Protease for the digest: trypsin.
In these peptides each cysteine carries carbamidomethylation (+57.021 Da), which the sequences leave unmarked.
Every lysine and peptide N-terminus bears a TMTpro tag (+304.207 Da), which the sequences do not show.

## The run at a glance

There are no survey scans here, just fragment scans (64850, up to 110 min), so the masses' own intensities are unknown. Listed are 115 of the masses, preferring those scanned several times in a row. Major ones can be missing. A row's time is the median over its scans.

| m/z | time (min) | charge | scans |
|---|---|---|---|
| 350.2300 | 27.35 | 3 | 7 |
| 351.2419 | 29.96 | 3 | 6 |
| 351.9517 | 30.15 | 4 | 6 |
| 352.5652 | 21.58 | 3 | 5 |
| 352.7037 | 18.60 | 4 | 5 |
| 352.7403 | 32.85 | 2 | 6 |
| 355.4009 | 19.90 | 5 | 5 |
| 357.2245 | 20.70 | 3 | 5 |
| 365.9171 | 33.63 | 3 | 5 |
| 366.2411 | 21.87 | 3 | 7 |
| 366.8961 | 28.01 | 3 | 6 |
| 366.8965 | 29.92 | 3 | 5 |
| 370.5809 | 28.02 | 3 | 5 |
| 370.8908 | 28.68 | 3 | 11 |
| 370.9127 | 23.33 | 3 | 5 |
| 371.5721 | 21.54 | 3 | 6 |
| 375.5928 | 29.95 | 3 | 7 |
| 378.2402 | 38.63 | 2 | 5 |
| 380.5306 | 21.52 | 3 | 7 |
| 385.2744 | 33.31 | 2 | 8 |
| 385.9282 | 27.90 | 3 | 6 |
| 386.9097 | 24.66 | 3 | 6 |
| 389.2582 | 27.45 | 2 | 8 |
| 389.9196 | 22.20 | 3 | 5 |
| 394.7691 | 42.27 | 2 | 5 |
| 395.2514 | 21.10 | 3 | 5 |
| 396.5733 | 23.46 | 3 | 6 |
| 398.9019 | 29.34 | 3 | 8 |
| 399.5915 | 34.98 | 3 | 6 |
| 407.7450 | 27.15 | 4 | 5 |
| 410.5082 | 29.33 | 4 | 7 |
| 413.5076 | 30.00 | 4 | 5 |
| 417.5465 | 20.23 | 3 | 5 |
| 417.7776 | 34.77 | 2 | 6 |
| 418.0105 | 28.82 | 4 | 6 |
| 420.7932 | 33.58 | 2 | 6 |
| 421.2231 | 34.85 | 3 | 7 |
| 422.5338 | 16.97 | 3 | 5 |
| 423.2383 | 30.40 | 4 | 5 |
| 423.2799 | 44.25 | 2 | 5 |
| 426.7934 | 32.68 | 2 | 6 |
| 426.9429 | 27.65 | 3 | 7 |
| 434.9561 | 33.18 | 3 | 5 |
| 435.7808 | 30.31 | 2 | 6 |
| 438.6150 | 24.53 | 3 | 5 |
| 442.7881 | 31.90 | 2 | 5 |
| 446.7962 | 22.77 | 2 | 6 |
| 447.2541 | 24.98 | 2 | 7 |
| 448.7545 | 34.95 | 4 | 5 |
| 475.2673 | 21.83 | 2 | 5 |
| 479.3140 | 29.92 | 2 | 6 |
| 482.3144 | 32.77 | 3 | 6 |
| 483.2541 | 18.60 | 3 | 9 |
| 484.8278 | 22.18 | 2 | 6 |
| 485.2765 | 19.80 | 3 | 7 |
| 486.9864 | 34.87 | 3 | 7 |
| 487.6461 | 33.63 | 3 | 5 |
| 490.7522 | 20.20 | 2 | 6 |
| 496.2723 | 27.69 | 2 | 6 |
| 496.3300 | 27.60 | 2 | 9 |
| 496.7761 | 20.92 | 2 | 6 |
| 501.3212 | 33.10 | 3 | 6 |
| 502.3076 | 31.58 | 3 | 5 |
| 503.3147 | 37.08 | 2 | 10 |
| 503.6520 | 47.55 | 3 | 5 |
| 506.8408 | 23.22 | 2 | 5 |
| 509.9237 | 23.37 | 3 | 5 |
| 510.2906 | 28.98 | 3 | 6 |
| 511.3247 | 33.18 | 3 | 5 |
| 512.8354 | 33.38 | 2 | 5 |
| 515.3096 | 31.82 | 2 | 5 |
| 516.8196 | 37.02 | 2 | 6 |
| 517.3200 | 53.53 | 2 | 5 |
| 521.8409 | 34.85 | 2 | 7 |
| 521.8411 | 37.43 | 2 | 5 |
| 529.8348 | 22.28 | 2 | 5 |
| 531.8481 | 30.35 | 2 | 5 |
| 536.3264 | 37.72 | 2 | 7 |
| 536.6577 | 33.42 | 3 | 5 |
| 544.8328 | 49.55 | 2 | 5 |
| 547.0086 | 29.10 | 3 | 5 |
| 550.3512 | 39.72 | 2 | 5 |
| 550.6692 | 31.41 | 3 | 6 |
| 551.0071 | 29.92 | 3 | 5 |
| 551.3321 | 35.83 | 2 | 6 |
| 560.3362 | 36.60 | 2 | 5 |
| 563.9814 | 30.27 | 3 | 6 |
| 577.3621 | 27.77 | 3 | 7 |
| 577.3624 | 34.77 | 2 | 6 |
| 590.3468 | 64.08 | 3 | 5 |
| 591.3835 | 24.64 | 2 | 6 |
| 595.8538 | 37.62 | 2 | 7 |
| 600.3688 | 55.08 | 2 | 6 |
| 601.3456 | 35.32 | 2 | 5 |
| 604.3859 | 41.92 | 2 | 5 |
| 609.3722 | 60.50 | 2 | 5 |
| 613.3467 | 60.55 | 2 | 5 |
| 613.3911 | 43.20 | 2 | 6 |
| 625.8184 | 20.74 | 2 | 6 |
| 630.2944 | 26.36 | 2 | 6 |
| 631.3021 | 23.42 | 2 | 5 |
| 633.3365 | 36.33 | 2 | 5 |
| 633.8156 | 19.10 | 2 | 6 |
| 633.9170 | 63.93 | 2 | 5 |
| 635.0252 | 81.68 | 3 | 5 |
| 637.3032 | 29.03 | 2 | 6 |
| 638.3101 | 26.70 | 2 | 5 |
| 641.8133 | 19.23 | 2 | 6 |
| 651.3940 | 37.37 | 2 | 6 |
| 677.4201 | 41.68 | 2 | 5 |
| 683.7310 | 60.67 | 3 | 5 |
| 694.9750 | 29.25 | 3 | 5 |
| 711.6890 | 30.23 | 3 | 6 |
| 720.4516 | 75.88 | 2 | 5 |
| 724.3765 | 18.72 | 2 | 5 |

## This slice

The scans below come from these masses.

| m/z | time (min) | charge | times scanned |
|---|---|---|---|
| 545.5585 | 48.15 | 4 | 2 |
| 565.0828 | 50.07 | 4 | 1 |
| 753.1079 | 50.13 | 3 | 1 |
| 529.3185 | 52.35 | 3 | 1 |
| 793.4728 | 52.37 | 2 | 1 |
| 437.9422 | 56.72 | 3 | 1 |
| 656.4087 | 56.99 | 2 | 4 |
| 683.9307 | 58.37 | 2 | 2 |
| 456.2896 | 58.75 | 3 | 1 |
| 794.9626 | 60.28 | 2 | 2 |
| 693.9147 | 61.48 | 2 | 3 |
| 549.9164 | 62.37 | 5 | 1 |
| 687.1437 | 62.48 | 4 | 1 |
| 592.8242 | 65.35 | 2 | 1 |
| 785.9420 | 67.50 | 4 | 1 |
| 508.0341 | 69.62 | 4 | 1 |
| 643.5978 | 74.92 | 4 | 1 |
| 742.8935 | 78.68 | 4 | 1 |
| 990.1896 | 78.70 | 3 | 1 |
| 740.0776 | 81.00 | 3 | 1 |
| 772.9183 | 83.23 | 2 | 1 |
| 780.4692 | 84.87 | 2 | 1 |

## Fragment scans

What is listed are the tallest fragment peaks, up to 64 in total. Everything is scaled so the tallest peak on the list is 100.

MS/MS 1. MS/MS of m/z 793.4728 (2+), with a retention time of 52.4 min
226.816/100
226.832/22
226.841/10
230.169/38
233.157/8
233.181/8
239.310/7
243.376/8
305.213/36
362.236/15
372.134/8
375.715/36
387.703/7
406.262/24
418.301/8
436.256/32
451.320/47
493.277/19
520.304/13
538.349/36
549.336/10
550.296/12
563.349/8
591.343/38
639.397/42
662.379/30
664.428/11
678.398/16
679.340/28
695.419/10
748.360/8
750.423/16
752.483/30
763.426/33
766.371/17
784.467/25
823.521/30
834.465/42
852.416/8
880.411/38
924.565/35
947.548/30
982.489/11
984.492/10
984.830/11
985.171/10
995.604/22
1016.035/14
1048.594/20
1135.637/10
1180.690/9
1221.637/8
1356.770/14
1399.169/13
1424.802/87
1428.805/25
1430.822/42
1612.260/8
Fragment annotation: 451.320 -> y1 | 538.349 -> y2 | 639.397 -> y3 | 752.483 -> y4 | 823.521 -> y5 | 924.565 -> y6 | 995.604 -> y7 | 1180.690 -> y9 | 406.262 -> b1 | 520.304 -> b2 | 591.343 -> b3 | 662.379 -> b4 | 763.426 -> b5 | 834.465 -> b6 | 947.548 -> b7 | 1048.594 -> b8 | 1135.637 -> b9 | 563.349 -> a3 | 784.467 -> prec-18(2+) | 305.213 -> whole tag
Best hit: TNAATALTSK
Confidence in the match: 99%

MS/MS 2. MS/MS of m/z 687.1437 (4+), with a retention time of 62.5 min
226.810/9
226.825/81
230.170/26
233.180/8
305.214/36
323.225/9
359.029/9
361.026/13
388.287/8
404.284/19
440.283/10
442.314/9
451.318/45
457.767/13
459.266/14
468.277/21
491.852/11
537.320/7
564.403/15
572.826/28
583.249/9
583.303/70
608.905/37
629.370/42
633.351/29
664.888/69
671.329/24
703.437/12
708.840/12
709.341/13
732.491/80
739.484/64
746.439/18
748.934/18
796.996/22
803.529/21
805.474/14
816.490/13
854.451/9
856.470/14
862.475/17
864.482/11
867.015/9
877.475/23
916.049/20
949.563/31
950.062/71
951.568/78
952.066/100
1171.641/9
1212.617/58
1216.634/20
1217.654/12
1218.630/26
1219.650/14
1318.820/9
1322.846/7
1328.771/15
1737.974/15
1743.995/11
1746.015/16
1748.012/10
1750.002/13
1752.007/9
Fragment annotation: 451.318 -> y1 | 442.314 -> y2(2+) | 491.852 -> y3(2+) | 608.905 -> y5(2+) | 1171.641 -> y15(2+) | 404.284 -> b1 | 633.351 -> b3 | 746.439 -> b4 | 877.475 -> b5 | 708.840 -> b10(2+) | 305.214 -> whole tag | 709.341 -> b10(2+)+i
Best hit: VNDIMHTGDEIPHVKK
Confidence in the match: 90%

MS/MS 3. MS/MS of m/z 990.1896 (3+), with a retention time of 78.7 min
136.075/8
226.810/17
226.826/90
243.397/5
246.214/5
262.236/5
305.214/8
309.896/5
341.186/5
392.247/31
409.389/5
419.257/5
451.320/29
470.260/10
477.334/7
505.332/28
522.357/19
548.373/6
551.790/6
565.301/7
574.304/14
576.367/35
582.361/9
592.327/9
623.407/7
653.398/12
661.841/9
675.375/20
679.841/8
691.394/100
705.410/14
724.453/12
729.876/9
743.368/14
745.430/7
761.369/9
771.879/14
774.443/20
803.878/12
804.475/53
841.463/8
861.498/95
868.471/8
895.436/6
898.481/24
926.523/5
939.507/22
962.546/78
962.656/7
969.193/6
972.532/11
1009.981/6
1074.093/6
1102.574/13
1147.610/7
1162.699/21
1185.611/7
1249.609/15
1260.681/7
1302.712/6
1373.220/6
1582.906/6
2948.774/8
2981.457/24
Fragment annotation: 451.320 -> y1 | 522.357 -> y2 | 623.407 -> y3 | 724.453 -> y4 | 1162.699 -> y8 | 1582.906 -> y12 | 592.327 -> b3 | 705.410 -> b4 | 868.471 -> b5 | 939.507 -> b6 | 1102.574 -> b7 | 1249.609 -> b8 | 803.878 -> b11(2+) | 1009.981 -> b15(2+) | 505.332 -> y2-17 | 1185.611 -> b8-64 | 136.075 -> immonium Y | 305.214 -> whole tag
Best hit: TGELYAYM[+15.9949]HYGVTPDLLTTAK
Confidence in the match: 99%

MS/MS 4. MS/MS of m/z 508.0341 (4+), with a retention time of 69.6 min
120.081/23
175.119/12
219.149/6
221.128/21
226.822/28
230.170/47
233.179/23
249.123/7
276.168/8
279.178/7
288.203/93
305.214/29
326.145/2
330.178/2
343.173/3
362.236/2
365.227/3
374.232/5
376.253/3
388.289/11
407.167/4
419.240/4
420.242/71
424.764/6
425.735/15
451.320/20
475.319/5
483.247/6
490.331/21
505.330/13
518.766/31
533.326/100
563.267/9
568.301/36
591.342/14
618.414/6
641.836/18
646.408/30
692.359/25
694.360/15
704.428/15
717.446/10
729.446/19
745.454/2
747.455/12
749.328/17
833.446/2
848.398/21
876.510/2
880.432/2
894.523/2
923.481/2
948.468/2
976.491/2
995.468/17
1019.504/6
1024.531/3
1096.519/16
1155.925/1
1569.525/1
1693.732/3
Fragment annotation: 175.119 -> y1 | 288.203 -> y2 | 694.360 -> y6 | 425.735 -> y7(2+) | 483.247 -> y8(2+) | 518.766 -> y9(2+) | 568.301 -> y10(2+) | 641.836 -> y11(2+) | 692.359 -> y12(2+) | 420.242 -> b1 | 533.326 -> b2 | 646.408 -> b3 | 747.455 -> b4 | 894.523 -> b5 | 948.468 -> y8-17 | 1019.504 -> y9-17 | 729.446 -> b4-18 | 876.510 -> b5-18 | 505.330 -> a2 | 618.414 -> a3 | 221.128 -> internal TF-28 | 249.123 -> internal TF | 343.173 -> internal ADR | 407.167 -> internal PGHD | 120.081 -> immonium F | 305.214 -> whole tag
Best hit: DLITFVADRPGHDLR
Confidence in the match: 99%

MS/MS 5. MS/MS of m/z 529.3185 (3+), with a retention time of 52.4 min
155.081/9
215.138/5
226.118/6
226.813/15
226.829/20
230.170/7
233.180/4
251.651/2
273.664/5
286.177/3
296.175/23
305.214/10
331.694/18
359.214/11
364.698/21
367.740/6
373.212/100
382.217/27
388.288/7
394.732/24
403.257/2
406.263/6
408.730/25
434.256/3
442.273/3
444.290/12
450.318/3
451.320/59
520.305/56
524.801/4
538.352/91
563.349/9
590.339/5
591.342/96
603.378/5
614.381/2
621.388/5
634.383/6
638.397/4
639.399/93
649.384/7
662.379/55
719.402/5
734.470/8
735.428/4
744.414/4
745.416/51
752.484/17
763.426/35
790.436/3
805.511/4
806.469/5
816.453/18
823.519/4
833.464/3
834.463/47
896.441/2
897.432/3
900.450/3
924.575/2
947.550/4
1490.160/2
Same neutral mass as scan 1, in a different charge state and at about the same time. The peaks in common include scan 1's b6, b7, y1, y2, y3, y4, y5 and y6.
Fragment annotation: 451.320 -> y1 | 538.352 -> y2 | 639.399 -> y3 | 752.484 -> y4 | 823.519 -> y5 | 924.575 -> y6 | 406.263 -> b1 | 520.305 -> b2 | 591.342 -> b3 | 662.379 -> b4 | 763.426 -> b5 | 834.463 -> b6 | 947.550 -> b7 | 621.388 -> y3-18 | 734.470 -> y4-18 | 367.740 -> y4-18(2+) | 805.511 -> y5-18 | 403.257 -> y5-18(2+) | 745.416 -> b5-18 | 816.453 -> b6-18 | 563.349 -> a3 | 634.383 -> a4 | 735.428 -> a5 | 806.469 -> a6 | 215.138 -> internal LT | 286.177 -> internal TAL | 305.214 -> whole tag
Best hit: TNAATALTSK
Confidence in the match: 99%

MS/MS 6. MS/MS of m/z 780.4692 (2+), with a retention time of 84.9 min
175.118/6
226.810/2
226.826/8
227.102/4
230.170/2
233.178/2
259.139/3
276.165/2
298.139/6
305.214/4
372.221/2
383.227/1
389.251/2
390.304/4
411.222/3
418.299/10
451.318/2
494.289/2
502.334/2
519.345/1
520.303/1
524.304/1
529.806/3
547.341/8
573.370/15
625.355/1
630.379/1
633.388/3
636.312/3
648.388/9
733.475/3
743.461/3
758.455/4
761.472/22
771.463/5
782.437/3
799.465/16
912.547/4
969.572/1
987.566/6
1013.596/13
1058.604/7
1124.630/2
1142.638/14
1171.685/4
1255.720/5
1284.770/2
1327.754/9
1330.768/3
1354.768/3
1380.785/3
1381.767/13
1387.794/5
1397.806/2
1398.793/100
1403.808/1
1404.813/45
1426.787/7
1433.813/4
Fragment annotation: 175.118 -> y1 | 276.165 -> y2 | 389.251 -> y3 | 502.334 -> y4 | 573.370 -> y5 | 799.465 -> y7 | 912.547 -> y8 | 1013.596 -> y9 | 1142.638 -> y10 | 418.299 -> b1 | 547.341 -> b2 | 648.388 -> b3 | 761.472 -> b4 | 987.566 -> b6 | 1058.604 -> b7 | 1171.685 -> b8 | 1284.770 -> b9 | 259.139 -> y2-17 | 372.221 -> y3-17 | 782.437 -> y7-17 | 1124.630 -> y10-18 | 630.379 -> b3-18 | 743.461 -> b4-18 | 390.304 -> a1 | 519.345 -> a2 | 733.475 -> a4 | 771.463 -> prec-18(2+) | 298.139 -> internal PEA | 411.222 -> internal LPEA | 524.304 -> internal PEAIL | 625.355 -> internal PEAILT | 305.214 -> whole tag
Best hit: LETLPEAILTR
Confidence in the match: 99%

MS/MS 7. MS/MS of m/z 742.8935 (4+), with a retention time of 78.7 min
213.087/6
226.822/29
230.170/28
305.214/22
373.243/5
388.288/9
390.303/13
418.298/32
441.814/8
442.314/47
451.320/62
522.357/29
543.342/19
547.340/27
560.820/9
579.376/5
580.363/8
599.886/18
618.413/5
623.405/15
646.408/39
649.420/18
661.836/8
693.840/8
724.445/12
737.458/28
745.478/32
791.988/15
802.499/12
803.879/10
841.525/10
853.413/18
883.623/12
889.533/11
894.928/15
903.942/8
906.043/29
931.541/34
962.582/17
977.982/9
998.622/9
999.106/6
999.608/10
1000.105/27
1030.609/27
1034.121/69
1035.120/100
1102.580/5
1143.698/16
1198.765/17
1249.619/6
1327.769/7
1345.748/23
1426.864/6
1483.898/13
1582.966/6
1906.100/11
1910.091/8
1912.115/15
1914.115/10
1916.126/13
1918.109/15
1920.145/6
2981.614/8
Same neutral mass as scan 3, in a different charge state and at about the same time. The peaks in common include scan 3's b7, b8, b11(2+), y1, y2, y3 and y4.
Fragment annotation: 451.320 -> y1 | 522.357 -> y2 | 623.405 -> y3 | 724.445 -> y4 | 1102.580 -> b7 | 1249.619 -> b8 | 693.840 -> b9(2+) | 803.879 -> b11(2+) | 853.413 -> b12(2+) | 903.942 -> b13(2+) | 894.928 -> b13-18(2+) | 305.214 -> whole tag
Best hit: TGELYAYM[+15.9949]HYGVTPDLLTTAK
Confidence in the match: 99%

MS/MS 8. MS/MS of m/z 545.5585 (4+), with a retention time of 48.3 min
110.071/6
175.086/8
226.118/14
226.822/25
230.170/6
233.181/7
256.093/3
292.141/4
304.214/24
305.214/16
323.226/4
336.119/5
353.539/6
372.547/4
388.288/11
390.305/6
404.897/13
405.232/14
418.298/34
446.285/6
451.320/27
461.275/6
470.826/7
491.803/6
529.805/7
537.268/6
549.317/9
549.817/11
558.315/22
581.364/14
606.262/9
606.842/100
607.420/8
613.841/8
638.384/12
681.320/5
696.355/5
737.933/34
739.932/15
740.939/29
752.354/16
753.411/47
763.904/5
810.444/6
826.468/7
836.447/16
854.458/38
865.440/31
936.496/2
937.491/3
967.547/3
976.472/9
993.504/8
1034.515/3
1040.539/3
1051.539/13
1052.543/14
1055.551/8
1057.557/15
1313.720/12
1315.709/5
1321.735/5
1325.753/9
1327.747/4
Fragment annotation: 607.420 -> y2 | 304.214 -> y2(2+) | 461.275 -> y5(2+) | 529.805 -> y6(2+) | 353.539 -> y6(3+) | 558.315 -> y7(2+) | 372.547 -> y7(3+) | 606.842 -> y8(2+) | 404.897 -> y8(3+) | 1325.753 -> y9 | 418.298 -> b1 | 581.364 -> b2 | 638.384 -> b3 | 753.411 -> b4 | 854.458 -> b5 | 967.547 -> b6 | 836.447 -> b5-18 | 390.305 -> a1 | 826.468 -> a5 | 292.141 -> internal PGH | 336.119 -> internal YGD | 606.262 -> internal PGHQAD | 110.071 -> immonium H | 305.214 -> whole tag | 405.232 -> y8(3+)+i
Best hit: IYGDTIPGHQADKR
Confidence in the match: 99%

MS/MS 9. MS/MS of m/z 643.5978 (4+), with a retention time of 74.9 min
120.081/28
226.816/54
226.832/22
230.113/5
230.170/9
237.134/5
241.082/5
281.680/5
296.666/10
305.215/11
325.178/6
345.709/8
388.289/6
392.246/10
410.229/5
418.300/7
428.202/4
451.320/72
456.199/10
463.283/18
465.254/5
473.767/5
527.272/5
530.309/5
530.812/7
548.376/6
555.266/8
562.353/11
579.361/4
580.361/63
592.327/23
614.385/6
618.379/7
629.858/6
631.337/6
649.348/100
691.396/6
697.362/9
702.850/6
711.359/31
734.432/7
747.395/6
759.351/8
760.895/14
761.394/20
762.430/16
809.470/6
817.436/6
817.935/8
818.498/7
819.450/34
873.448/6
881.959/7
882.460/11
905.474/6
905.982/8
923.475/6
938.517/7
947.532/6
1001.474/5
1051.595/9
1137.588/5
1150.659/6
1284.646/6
Fragment annotation: 451.320 -> y1 | 580.361 -> y2 | 809.470 -> y4 | 938.517 -> y5 | 1051.595 -> y6 | 1150.659 -> y7 | 905.474 -> y13(2+) | 392.246 -> b1 | 463.283 -> b2 | 592.327 -> b3 | 649.348 -> b4 | 762.430 -> b5 | 819.450 -> b6 | 1137.588 -> b9 | 1284.646 -> b10 | 711.359 -> b11(2+) | 760.895 -> b12(2+) | 817.436 -> b13(2+) | 881.959 -> b14(2+) | 562.353 -> y2-18 | 281.680 -> y2-18(2+) | 691.396 -> y3-17 | 345.709 -> y3-18(2+) | 631.337 -> b4-18 | 702.850 -> b11-17(2+) | 873.448 -> b14-17(2+) | 923.475 -> b15-18(2+) | 734.432 -> a5 | 230.113 -> internal TQ | 237.134 -> internal HV | 456.199 -> internal GNFH | 120.081 -> immonium F | 305.215 -> whole tag | 761.394 -> b12(2+)+i | 817.935 -> b13(2+)+i | 882.460 -> b14(2+)+i | 905.982 -> y13(2+)+i
Best hit: SAEGLGFGNFHVIETQEK
Confidence in the match: 99%

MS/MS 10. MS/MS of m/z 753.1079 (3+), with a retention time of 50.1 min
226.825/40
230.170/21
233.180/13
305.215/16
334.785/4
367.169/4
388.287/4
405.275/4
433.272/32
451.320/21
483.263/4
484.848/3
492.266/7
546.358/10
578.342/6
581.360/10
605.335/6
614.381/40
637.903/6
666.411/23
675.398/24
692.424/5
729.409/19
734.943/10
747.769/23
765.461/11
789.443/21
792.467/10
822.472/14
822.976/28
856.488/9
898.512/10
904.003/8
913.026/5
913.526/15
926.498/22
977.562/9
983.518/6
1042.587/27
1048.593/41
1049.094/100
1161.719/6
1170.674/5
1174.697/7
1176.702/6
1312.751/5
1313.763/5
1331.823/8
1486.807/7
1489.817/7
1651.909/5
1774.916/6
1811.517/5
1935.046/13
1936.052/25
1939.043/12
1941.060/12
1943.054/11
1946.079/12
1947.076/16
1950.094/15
Fragment annotation: 451.320 -> y1 | 614.381 -> y2 | 729.409 -> y3 | 1161.719 -> y4 | 581.360 -> y4(2+) | 637.903 -> y5(2+) | 1331.823 -> y6 | 666.411 -> y6(2+) | 734.943 -> y7(2+) | 856.488 -> y9(2+) | 913.026 -> y10(2+) | 433.272 -> b1 | 546.358 -> b2 | 675.398 -> b3 | 789.443 -> b4 | 926.498 -> b5 | 983.518 -> b6 | 492.266 -> b6(2+) | 822.472 -> b9(2+) | 904.003 -> b10(2+) | 483.263 -> b6-18(2+) | 405.275 -> a1 | 898.512 -> a5 | 305.215 -> whole tag
Best hit: QLENHGLKDYK
Confidence in the match: 99%

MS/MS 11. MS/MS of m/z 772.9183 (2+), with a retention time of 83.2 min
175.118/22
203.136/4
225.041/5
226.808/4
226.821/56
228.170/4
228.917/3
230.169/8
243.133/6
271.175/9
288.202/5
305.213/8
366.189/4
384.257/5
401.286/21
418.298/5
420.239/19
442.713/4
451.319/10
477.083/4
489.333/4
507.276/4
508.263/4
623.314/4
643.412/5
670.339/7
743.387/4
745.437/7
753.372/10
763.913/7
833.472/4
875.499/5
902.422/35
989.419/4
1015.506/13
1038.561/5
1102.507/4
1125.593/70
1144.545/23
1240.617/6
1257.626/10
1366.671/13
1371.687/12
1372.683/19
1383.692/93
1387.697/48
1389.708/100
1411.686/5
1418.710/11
Fragment annotation: 175.118 -> y1 | 288.202 -> y2 | 401.286 -> y3 | 643.412 -> y5 | 875.499 -> y7 | 1038.561 -> y8 | 1125.593 -> y9 | 420.239 -> b1 | 507.276 -> b2 | 670.339 -> b3 | 902.422 -> b5 | 1015.506 -> b6 | 1144.545 -> b7 | 1257.626 -> b8 | 271.175 -> y2-17 | 384.257 -> y3-17 | 753.372 -> b4-18 | 763.913 -> prec-18(2+) | 305.213 -> whole tag
Best hit: DSYTMLEILR
Confidence in the match: 99%

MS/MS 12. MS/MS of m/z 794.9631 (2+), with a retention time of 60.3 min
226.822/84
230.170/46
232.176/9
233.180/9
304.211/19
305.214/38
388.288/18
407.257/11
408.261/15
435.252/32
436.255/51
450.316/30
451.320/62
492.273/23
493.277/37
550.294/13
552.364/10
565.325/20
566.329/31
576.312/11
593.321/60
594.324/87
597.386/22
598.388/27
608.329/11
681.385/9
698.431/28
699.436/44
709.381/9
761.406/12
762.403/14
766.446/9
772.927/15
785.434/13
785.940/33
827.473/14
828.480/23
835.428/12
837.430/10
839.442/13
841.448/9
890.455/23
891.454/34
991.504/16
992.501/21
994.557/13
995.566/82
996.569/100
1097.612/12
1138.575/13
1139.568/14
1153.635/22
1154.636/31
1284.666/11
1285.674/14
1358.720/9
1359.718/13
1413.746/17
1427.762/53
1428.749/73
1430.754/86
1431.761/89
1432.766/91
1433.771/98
Fragment annotation: 451.320 -> y1 | 552.364 -> y2 | 709.381 -> b4 | 681.385 -> a4 | 305.214 -> whole tag
Best hit: GEFANTLTK
Confidence in the match: 65%
Likely co-fragmented peptide: MGTPAETFK/2 at m/z 795.44, with 493.277 -> b2 | 594.324 -> b3 | 598.388 -> y2 | 699.436 -> y3 | 828.480 -> y4 | 891.454 -> b6 | 992.501 -> b7 | 996.569 -> y6 | 1097.612 -> y7 | 1139.568 -> b8 | 1154.636 -> y8

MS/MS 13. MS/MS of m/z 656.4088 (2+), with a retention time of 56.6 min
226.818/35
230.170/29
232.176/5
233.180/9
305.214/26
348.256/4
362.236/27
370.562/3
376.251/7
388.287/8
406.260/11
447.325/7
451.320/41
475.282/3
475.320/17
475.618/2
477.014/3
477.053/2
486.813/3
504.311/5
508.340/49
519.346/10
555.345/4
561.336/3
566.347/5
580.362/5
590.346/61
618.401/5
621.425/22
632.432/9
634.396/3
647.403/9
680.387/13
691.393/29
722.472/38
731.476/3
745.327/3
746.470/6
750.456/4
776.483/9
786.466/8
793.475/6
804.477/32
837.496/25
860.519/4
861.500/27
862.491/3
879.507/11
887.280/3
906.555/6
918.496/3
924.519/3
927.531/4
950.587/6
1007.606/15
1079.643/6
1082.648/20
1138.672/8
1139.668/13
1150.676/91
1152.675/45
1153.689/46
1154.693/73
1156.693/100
Fragment annotation: 451.320 -> y1 | 508.340 -> y2 | 621.425 -> y3 | 722.472 -> y4 | 837.496 -> y5 | 950.587 -> y6 | 362.236 -> b1 | 475.320 -> b2 | 590.346 -> b3 | 691.393 -> b4 | 804.477 -> b5 | 861.500 -> b6 | 786.466 -> b5-18 | 447.325 -> a2 | 776.483 -> a5 | 647.403 -> prec-18(2+) | 305.214 -> whole tag
Best hit: GIDTLGK
Confidence in the match: 99%

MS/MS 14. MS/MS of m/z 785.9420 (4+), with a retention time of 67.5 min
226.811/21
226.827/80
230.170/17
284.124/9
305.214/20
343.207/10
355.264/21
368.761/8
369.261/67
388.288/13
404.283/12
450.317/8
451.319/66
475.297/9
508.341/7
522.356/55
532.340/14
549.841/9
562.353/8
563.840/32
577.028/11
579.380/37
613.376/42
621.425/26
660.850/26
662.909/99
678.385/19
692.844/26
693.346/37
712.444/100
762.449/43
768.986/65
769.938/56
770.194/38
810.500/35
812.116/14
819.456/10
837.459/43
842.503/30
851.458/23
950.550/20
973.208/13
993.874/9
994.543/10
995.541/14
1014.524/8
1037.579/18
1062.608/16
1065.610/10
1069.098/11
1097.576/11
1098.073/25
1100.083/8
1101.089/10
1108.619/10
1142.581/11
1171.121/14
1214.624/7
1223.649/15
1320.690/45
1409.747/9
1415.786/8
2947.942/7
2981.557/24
Fragment annotation: 451.319 -> y1 | 579.380 -> y2 | 837.459 -> y4 | 950.550 -> y5 | 1037.579 -> y6 | 1108.619 -> y7 | 1223.649 -> y8 | 1320.690 -> y9 | 660.850 -> y9(2+) | 369.261 -> b1(2+) | 563.840 -> b4(2+) | 613.376 -> b5(2+) | 662.909 -> b6(2+) | 712.444 -> b7(2+) | 768.986 -> b8(2+) | 842.503 -> b9(2+) | 678.385 -> b12(3+) | 562.353 -> y2-17 | 819.456 -> y4-18 | 769.938 -> prec-64(4+) | 284.124 -> internal PDA | 305.214 -> whole tag | 770.194 -> prec-64(4+)+i
Best hit: KPYEVVVLM[+15.9949]HPDASLEEQK
Confidence in the match: 99%

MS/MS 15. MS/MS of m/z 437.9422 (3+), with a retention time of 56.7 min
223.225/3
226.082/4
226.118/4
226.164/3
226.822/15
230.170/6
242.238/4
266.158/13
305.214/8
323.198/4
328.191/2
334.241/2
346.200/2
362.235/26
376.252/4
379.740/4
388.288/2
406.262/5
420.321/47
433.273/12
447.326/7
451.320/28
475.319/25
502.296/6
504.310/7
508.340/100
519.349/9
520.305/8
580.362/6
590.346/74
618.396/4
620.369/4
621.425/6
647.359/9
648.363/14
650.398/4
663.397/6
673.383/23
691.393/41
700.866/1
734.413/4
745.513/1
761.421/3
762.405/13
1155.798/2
Same neutral mass as scan 13, in a different charge state and at about the same time. Recurring here: scan 13's b1, b2, b3, b4, y1, y2 and y3.
Fragment annotation: 451.320 -> y1 | 226.164 -> y1(2+) | 508.340 -> y2 | 621.425 -> y3 | 362.235 -> b1 | 475.319 -> b2 | 590.346 -> b3 | 691.393 -> b4 | 673.383 -> b4-18 | 334.241 -> a1 | 447.326 -> a2 | 663.397 -> a4 | 305.214 -> whole tag
Best hit: GIDTLGK
Confidence in the match: 95%

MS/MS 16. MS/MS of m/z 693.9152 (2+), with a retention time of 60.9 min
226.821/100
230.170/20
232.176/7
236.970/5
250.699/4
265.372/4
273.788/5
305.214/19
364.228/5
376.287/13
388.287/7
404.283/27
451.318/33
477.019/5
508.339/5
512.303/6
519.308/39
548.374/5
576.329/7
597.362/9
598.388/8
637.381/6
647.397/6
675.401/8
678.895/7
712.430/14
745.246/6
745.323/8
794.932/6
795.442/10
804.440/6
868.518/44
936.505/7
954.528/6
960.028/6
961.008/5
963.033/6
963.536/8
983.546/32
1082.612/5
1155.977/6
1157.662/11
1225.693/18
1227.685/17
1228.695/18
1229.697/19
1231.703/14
Fragment annotation: 451.318 -> y1 | 598.388 -> y2 | 712.430 -> y3 | 868.518 -> y5 | 983.546 -> y6 | 404.283 -> b1 | 519.308 -> b2 | 576.329 -> b3 | 675.401 -> b4 | 936.505 -> b6 | 376.287 -> a1 | 305.214 -> whole tag
Best hit: VN[+0.9840]GVNFK
Confidence in the match: 99%

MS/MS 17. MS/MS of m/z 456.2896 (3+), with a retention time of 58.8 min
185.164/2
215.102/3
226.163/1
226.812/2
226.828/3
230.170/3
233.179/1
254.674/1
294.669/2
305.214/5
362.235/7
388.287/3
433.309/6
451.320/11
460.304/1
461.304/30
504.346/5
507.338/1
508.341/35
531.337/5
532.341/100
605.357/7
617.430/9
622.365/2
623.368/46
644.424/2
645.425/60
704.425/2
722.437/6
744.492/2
Fragment annotation: 451.320 -> y1 | 226.163 -> y1(2+) | 508.341 -> y2 | 254.674 -> y2(2+) | 623.368 -> y3 | 722.437 -> y4 | 362.235 -> b1 | 461.304 -> b2 | 532.341 -> b3 | 645.425 -> b4 | 744.492 -> b5 | 605.357 -> y3-18 | 704.425 -> y4-18 | 433.309 -> a2 | 504.346 -> a3 | 617.430 -> a4 | 215.102 -> internal VD | 305.214 -> whole tag
Best hit: GVALVDGK
Confidence in the match: 99%

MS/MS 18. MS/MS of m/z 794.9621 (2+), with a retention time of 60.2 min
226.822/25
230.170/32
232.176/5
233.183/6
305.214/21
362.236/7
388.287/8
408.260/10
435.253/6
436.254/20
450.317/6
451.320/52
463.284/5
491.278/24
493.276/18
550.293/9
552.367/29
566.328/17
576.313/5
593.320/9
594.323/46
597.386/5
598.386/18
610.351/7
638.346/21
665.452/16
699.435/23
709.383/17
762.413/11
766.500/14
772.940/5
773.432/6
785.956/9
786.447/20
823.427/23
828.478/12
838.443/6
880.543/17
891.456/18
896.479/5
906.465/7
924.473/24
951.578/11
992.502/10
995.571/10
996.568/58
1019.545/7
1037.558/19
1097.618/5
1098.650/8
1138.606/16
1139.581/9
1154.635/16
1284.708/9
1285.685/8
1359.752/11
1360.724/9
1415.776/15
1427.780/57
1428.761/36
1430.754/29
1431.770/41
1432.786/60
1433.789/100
Fragment annotation: 451.320 -> y1 | 552.367 -> y2 | 665.452 -> y3 | 766.500 -> y4 | 880.543 -> y5 | 951.578 -> y6 | 1098.650 -> y7 | 362.236 -> b1 | 491.278 -> b2 | 638.346 -> b3 | 709.383 -> b4 | 823.427 -> b5 | 924.473 -> b6 | 1037.558 -> b7 | 1138.606 -> b8 | 906.465 -> b6-18 | 1019.545 -> b7-18 | 463.284 -> a2 | 610.351 -> a3 | 896.479 -> a6 | 785.956 -> prec-18(2+) | 786.447 -> prec-17(2+) | 305.214 -> whole tag
Best hit: GEFANTLTK
Confidence in the match: 99%
Likely co-fragmented peptide: MGTPAETFK/2 at m/z 795.44, with 493.276 -> b2 | 594.323 -> b3 | 598.386 -> y2 | 699.435 -> y3 | 762.413 -> b5 | 828.478 -> y4 | 891.456 -> b6 | 992.502 -> b7 | 996.568 -> y6 | 1097.618 -> y7 | 1154.635 -> y8

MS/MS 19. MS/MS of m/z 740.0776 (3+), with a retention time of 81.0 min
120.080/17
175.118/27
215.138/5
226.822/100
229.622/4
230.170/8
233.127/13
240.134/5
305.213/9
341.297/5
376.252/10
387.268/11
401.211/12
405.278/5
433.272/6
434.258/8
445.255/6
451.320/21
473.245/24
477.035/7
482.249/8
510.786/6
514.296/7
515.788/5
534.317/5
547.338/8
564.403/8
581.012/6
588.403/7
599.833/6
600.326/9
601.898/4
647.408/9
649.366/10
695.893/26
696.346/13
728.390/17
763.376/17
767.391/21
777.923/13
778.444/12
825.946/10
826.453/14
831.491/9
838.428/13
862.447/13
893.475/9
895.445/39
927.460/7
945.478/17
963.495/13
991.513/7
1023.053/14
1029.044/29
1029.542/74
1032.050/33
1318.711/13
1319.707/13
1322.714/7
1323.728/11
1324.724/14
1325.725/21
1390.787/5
Fragment annotation: 175.118 -> y1 | 401.211 -> y3 | 514.296 -> y4 | 599.833 -> y10(2+) | 893.475 -> y15(2+) | 433.272 -> b1 | 534.317 -> b2 | 647.408 -> b3 | 778.444 -> b4 | 405.278 -> a1 | 305.213 -> whole tag
Best hit: QTLMLELQEASRLPER
Confidence in the match: 90%

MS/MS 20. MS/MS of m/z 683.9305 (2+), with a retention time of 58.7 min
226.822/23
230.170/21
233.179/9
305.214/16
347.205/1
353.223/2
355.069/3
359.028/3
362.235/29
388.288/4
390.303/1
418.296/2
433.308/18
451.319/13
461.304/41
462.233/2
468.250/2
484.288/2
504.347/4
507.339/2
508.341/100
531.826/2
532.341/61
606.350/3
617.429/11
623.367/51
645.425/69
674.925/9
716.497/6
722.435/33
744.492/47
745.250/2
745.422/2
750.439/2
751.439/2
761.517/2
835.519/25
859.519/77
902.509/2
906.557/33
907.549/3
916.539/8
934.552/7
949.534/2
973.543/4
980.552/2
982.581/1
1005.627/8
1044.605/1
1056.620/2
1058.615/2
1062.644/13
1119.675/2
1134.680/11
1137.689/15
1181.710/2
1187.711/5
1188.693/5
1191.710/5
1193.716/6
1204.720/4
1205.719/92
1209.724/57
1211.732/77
Same neutral mass as scan 17, in a different charge state and at about the same time. Shared peaks include that scan's b2, b3, b4, b5, y1, y2, y3 and y4.
Fragment annotation: 451.319 -> y1 | 508.341 -> y2 | 623.367 -> y3 | 722.435 -> y4 | 835.519 -> y5 | 906.557 -> y6 | 1005.627 -> y7 | 362.235 -> b1 | 461.304 -> b2 | 532.341 -> b3 | 645.425 -> b4 | 744.492 -> b5 | 859.519 -> b6 | 916.539 -> b7 | 433.308 -> a2 | 504.347 -> a3 | 617.429 -> a4 | 716.497 -> a5 | 674.925 -> prec-18(2+) | 305.214 -> whole tag
Best hit: GVALVDGK
Confidence in the match: 99%

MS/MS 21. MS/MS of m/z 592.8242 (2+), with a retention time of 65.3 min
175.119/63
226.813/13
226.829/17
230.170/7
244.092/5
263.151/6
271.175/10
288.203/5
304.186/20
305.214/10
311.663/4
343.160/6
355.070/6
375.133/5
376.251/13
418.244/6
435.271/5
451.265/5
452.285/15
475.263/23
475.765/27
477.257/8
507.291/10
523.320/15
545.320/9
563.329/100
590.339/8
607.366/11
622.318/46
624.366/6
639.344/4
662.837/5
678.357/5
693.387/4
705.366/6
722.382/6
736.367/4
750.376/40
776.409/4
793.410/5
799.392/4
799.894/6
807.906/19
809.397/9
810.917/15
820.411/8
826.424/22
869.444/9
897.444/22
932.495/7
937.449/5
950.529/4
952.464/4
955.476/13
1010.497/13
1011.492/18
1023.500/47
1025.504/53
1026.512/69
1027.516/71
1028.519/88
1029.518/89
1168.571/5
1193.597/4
Fragment annotation: 175.119 -> y1 | 288.203 -> y2 | 435.271 -> y3 | 563.329 -> y4 | 678.357 -> y5 | 809.397 -> y6 | 376.251 -> b1 | 507.291 -> b2 | 622.318 -> b3 | 750.376 -> b4 | 897.444 -> b5 | 271.175 -> y2-17 | 418.244 -> y3-17 | 545.320 -> y4-18 | 722.382 -> a4 | 869.444 -> a5 | 375.133 -> internal MDQ | 305.214 -> whole tag
Best hit: AMDQFLR
Confidence in the match: 99%
Likely co-fragmented peptide: FATSDLNDLYRR/3 at m/z 592.32, with 523.320 -> b2 | 607.366 -> y4 | 624.366 -> b3 | 826.424 -> b5 | 1168.571 -> b8

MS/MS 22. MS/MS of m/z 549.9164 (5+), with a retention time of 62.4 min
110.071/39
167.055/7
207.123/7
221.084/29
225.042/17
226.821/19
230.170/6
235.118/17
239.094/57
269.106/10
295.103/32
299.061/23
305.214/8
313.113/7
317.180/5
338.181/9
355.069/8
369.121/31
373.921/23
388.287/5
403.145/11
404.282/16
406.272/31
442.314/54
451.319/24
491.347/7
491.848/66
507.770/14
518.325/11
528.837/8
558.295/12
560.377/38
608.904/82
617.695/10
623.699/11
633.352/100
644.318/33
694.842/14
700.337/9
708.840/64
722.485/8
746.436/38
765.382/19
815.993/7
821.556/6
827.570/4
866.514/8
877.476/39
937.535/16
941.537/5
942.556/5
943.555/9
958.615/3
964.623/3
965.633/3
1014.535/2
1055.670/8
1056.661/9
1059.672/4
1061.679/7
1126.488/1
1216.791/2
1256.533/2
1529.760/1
The same neutral mass as scan 2, at another charge and at about the same time. Shared peaks include that scan's b3, b4, b5, b10(2+), y1, y2(2+), y3(2+) and y5(2+).
Fragment annotation: 451.319 -> y1 | 442.314 -> y2(2+) | 491.848 -> y3(2+) | 560.377 -> y4(2+) | 373.921 -> y4(3+) | 1216.791 -> y5 | 608.904 -> y5(2+) | 406.272 -> y5(3+) | 815.993 -> y9(2+) | 866.514 -> y10(2+) | 623.699 -> y11(3+) | 404.282 -> b1 | 518.325 -> b2 | 633.352 -> b3 | 746.436 -> b4 | 877.476 -> b5 | 1014.535 -> b6 | 507.770 -> b6(2+) | 558.295 -> b7(2+) | 644.318 -> b9(2+) | 708.840 -> b10(2+) | 1529.760 -> b11 | 765.382 -> b11(2+) | 207.123 -> internal PH-28 | 235.118 -> internal PH | 269.106 -> internal MH | 403.145 -> internal TGDE | 110.071 -> immonium H | 305.214 -> whole tag
Best hit: VNDIMHTGDEIPHVKK
Confidence in the match: 99%

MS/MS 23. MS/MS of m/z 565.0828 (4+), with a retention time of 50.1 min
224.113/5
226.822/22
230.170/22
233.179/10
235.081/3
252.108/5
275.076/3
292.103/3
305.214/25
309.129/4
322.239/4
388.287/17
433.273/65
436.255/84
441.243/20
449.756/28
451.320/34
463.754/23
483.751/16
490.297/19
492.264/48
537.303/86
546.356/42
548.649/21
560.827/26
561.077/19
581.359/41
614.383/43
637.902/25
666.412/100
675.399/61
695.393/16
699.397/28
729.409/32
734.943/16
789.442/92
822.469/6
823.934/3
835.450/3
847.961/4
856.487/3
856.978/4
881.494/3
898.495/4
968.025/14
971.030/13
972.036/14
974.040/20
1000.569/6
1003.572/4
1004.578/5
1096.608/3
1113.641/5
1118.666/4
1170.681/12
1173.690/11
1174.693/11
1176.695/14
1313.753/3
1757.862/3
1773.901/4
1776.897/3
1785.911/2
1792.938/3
Same neutral mass as scan 10, in a different charge state and at about the same time. The peaks in common include scan 10's y1, y2, y3, y4(2+), y5(2+), y6(2+), y7(2+) and y9(2+).
Fragment annotation: 451.320 -> y1 | 614.383 -> y2 | 729.409 -> y3 | 581.359 -> y4(2+) | 637.902 -> y5(2+) | 666.412 -> y6(2+) | 734.943 -> y7(2+) | 490.297 -> y7(3+) | 856.487 -> y9(2+) | 433.273 -> b1 | 546.356 -> b2 | 675.399 -> b3 | 789.442 -> b4 | 463.754 -> b5(2+) | 492.264 -> b6(2+) | 1096.608 -> b7 | 822.469 -> b9(2+) | 548.649 -> b9(3+) | 483.751 -> b6-17(2+) | 560.827 -> prec-17(4+) | 224.113 -> internal NH-28 | 252.108 -> internal NH | 309.129 -> internal NHG | 305.214 -> whole tag | 561.077 -> prec-17(4+)+i
Best hit: QLENHGLKDYK
Confidence in the match: 99%

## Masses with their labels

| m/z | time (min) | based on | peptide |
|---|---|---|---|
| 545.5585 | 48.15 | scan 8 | IYGDTIPGHQADKR |
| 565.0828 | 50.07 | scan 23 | QLENHGLKDYK |
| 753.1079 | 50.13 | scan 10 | QLENHGLKDYK |
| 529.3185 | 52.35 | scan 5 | TNAATALTSK |
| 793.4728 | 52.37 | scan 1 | TNAATALTSK |
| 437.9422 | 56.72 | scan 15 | GIDTLGK |
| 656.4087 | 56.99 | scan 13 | GIDTLGK |
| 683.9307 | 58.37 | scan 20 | GVALVDGK |
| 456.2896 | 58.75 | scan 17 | GVALVDGK |
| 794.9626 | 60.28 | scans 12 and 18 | GEFANTLTK |
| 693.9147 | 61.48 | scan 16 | VN[+0.9840]GVNFK |
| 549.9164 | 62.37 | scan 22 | VNDIMHTGDEIPHVKK |
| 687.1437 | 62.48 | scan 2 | VNDIMHTGDEIPHVKK |
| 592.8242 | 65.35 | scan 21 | AMDQFLR |
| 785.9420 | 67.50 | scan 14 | KPYEVVVLM[+15.9949]HPDASLEEQK |
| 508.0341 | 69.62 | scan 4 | DLITFVADRPGHDLR |
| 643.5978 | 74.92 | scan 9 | SAEGLGFGNFHVIETQEK |
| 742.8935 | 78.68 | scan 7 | TGELYAYM[+15.9949]HYGVTPDLLTTAK |
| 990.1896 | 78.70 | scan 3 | TGELYAYM[+15.9949]HYGVTPDLLTTAK |
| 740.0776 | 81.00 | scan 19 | QTLMLELQEASRLPER |
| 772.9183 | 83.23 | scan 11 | DSYTMLEILR |
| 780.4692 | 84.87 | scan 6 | LETLPEAILTR |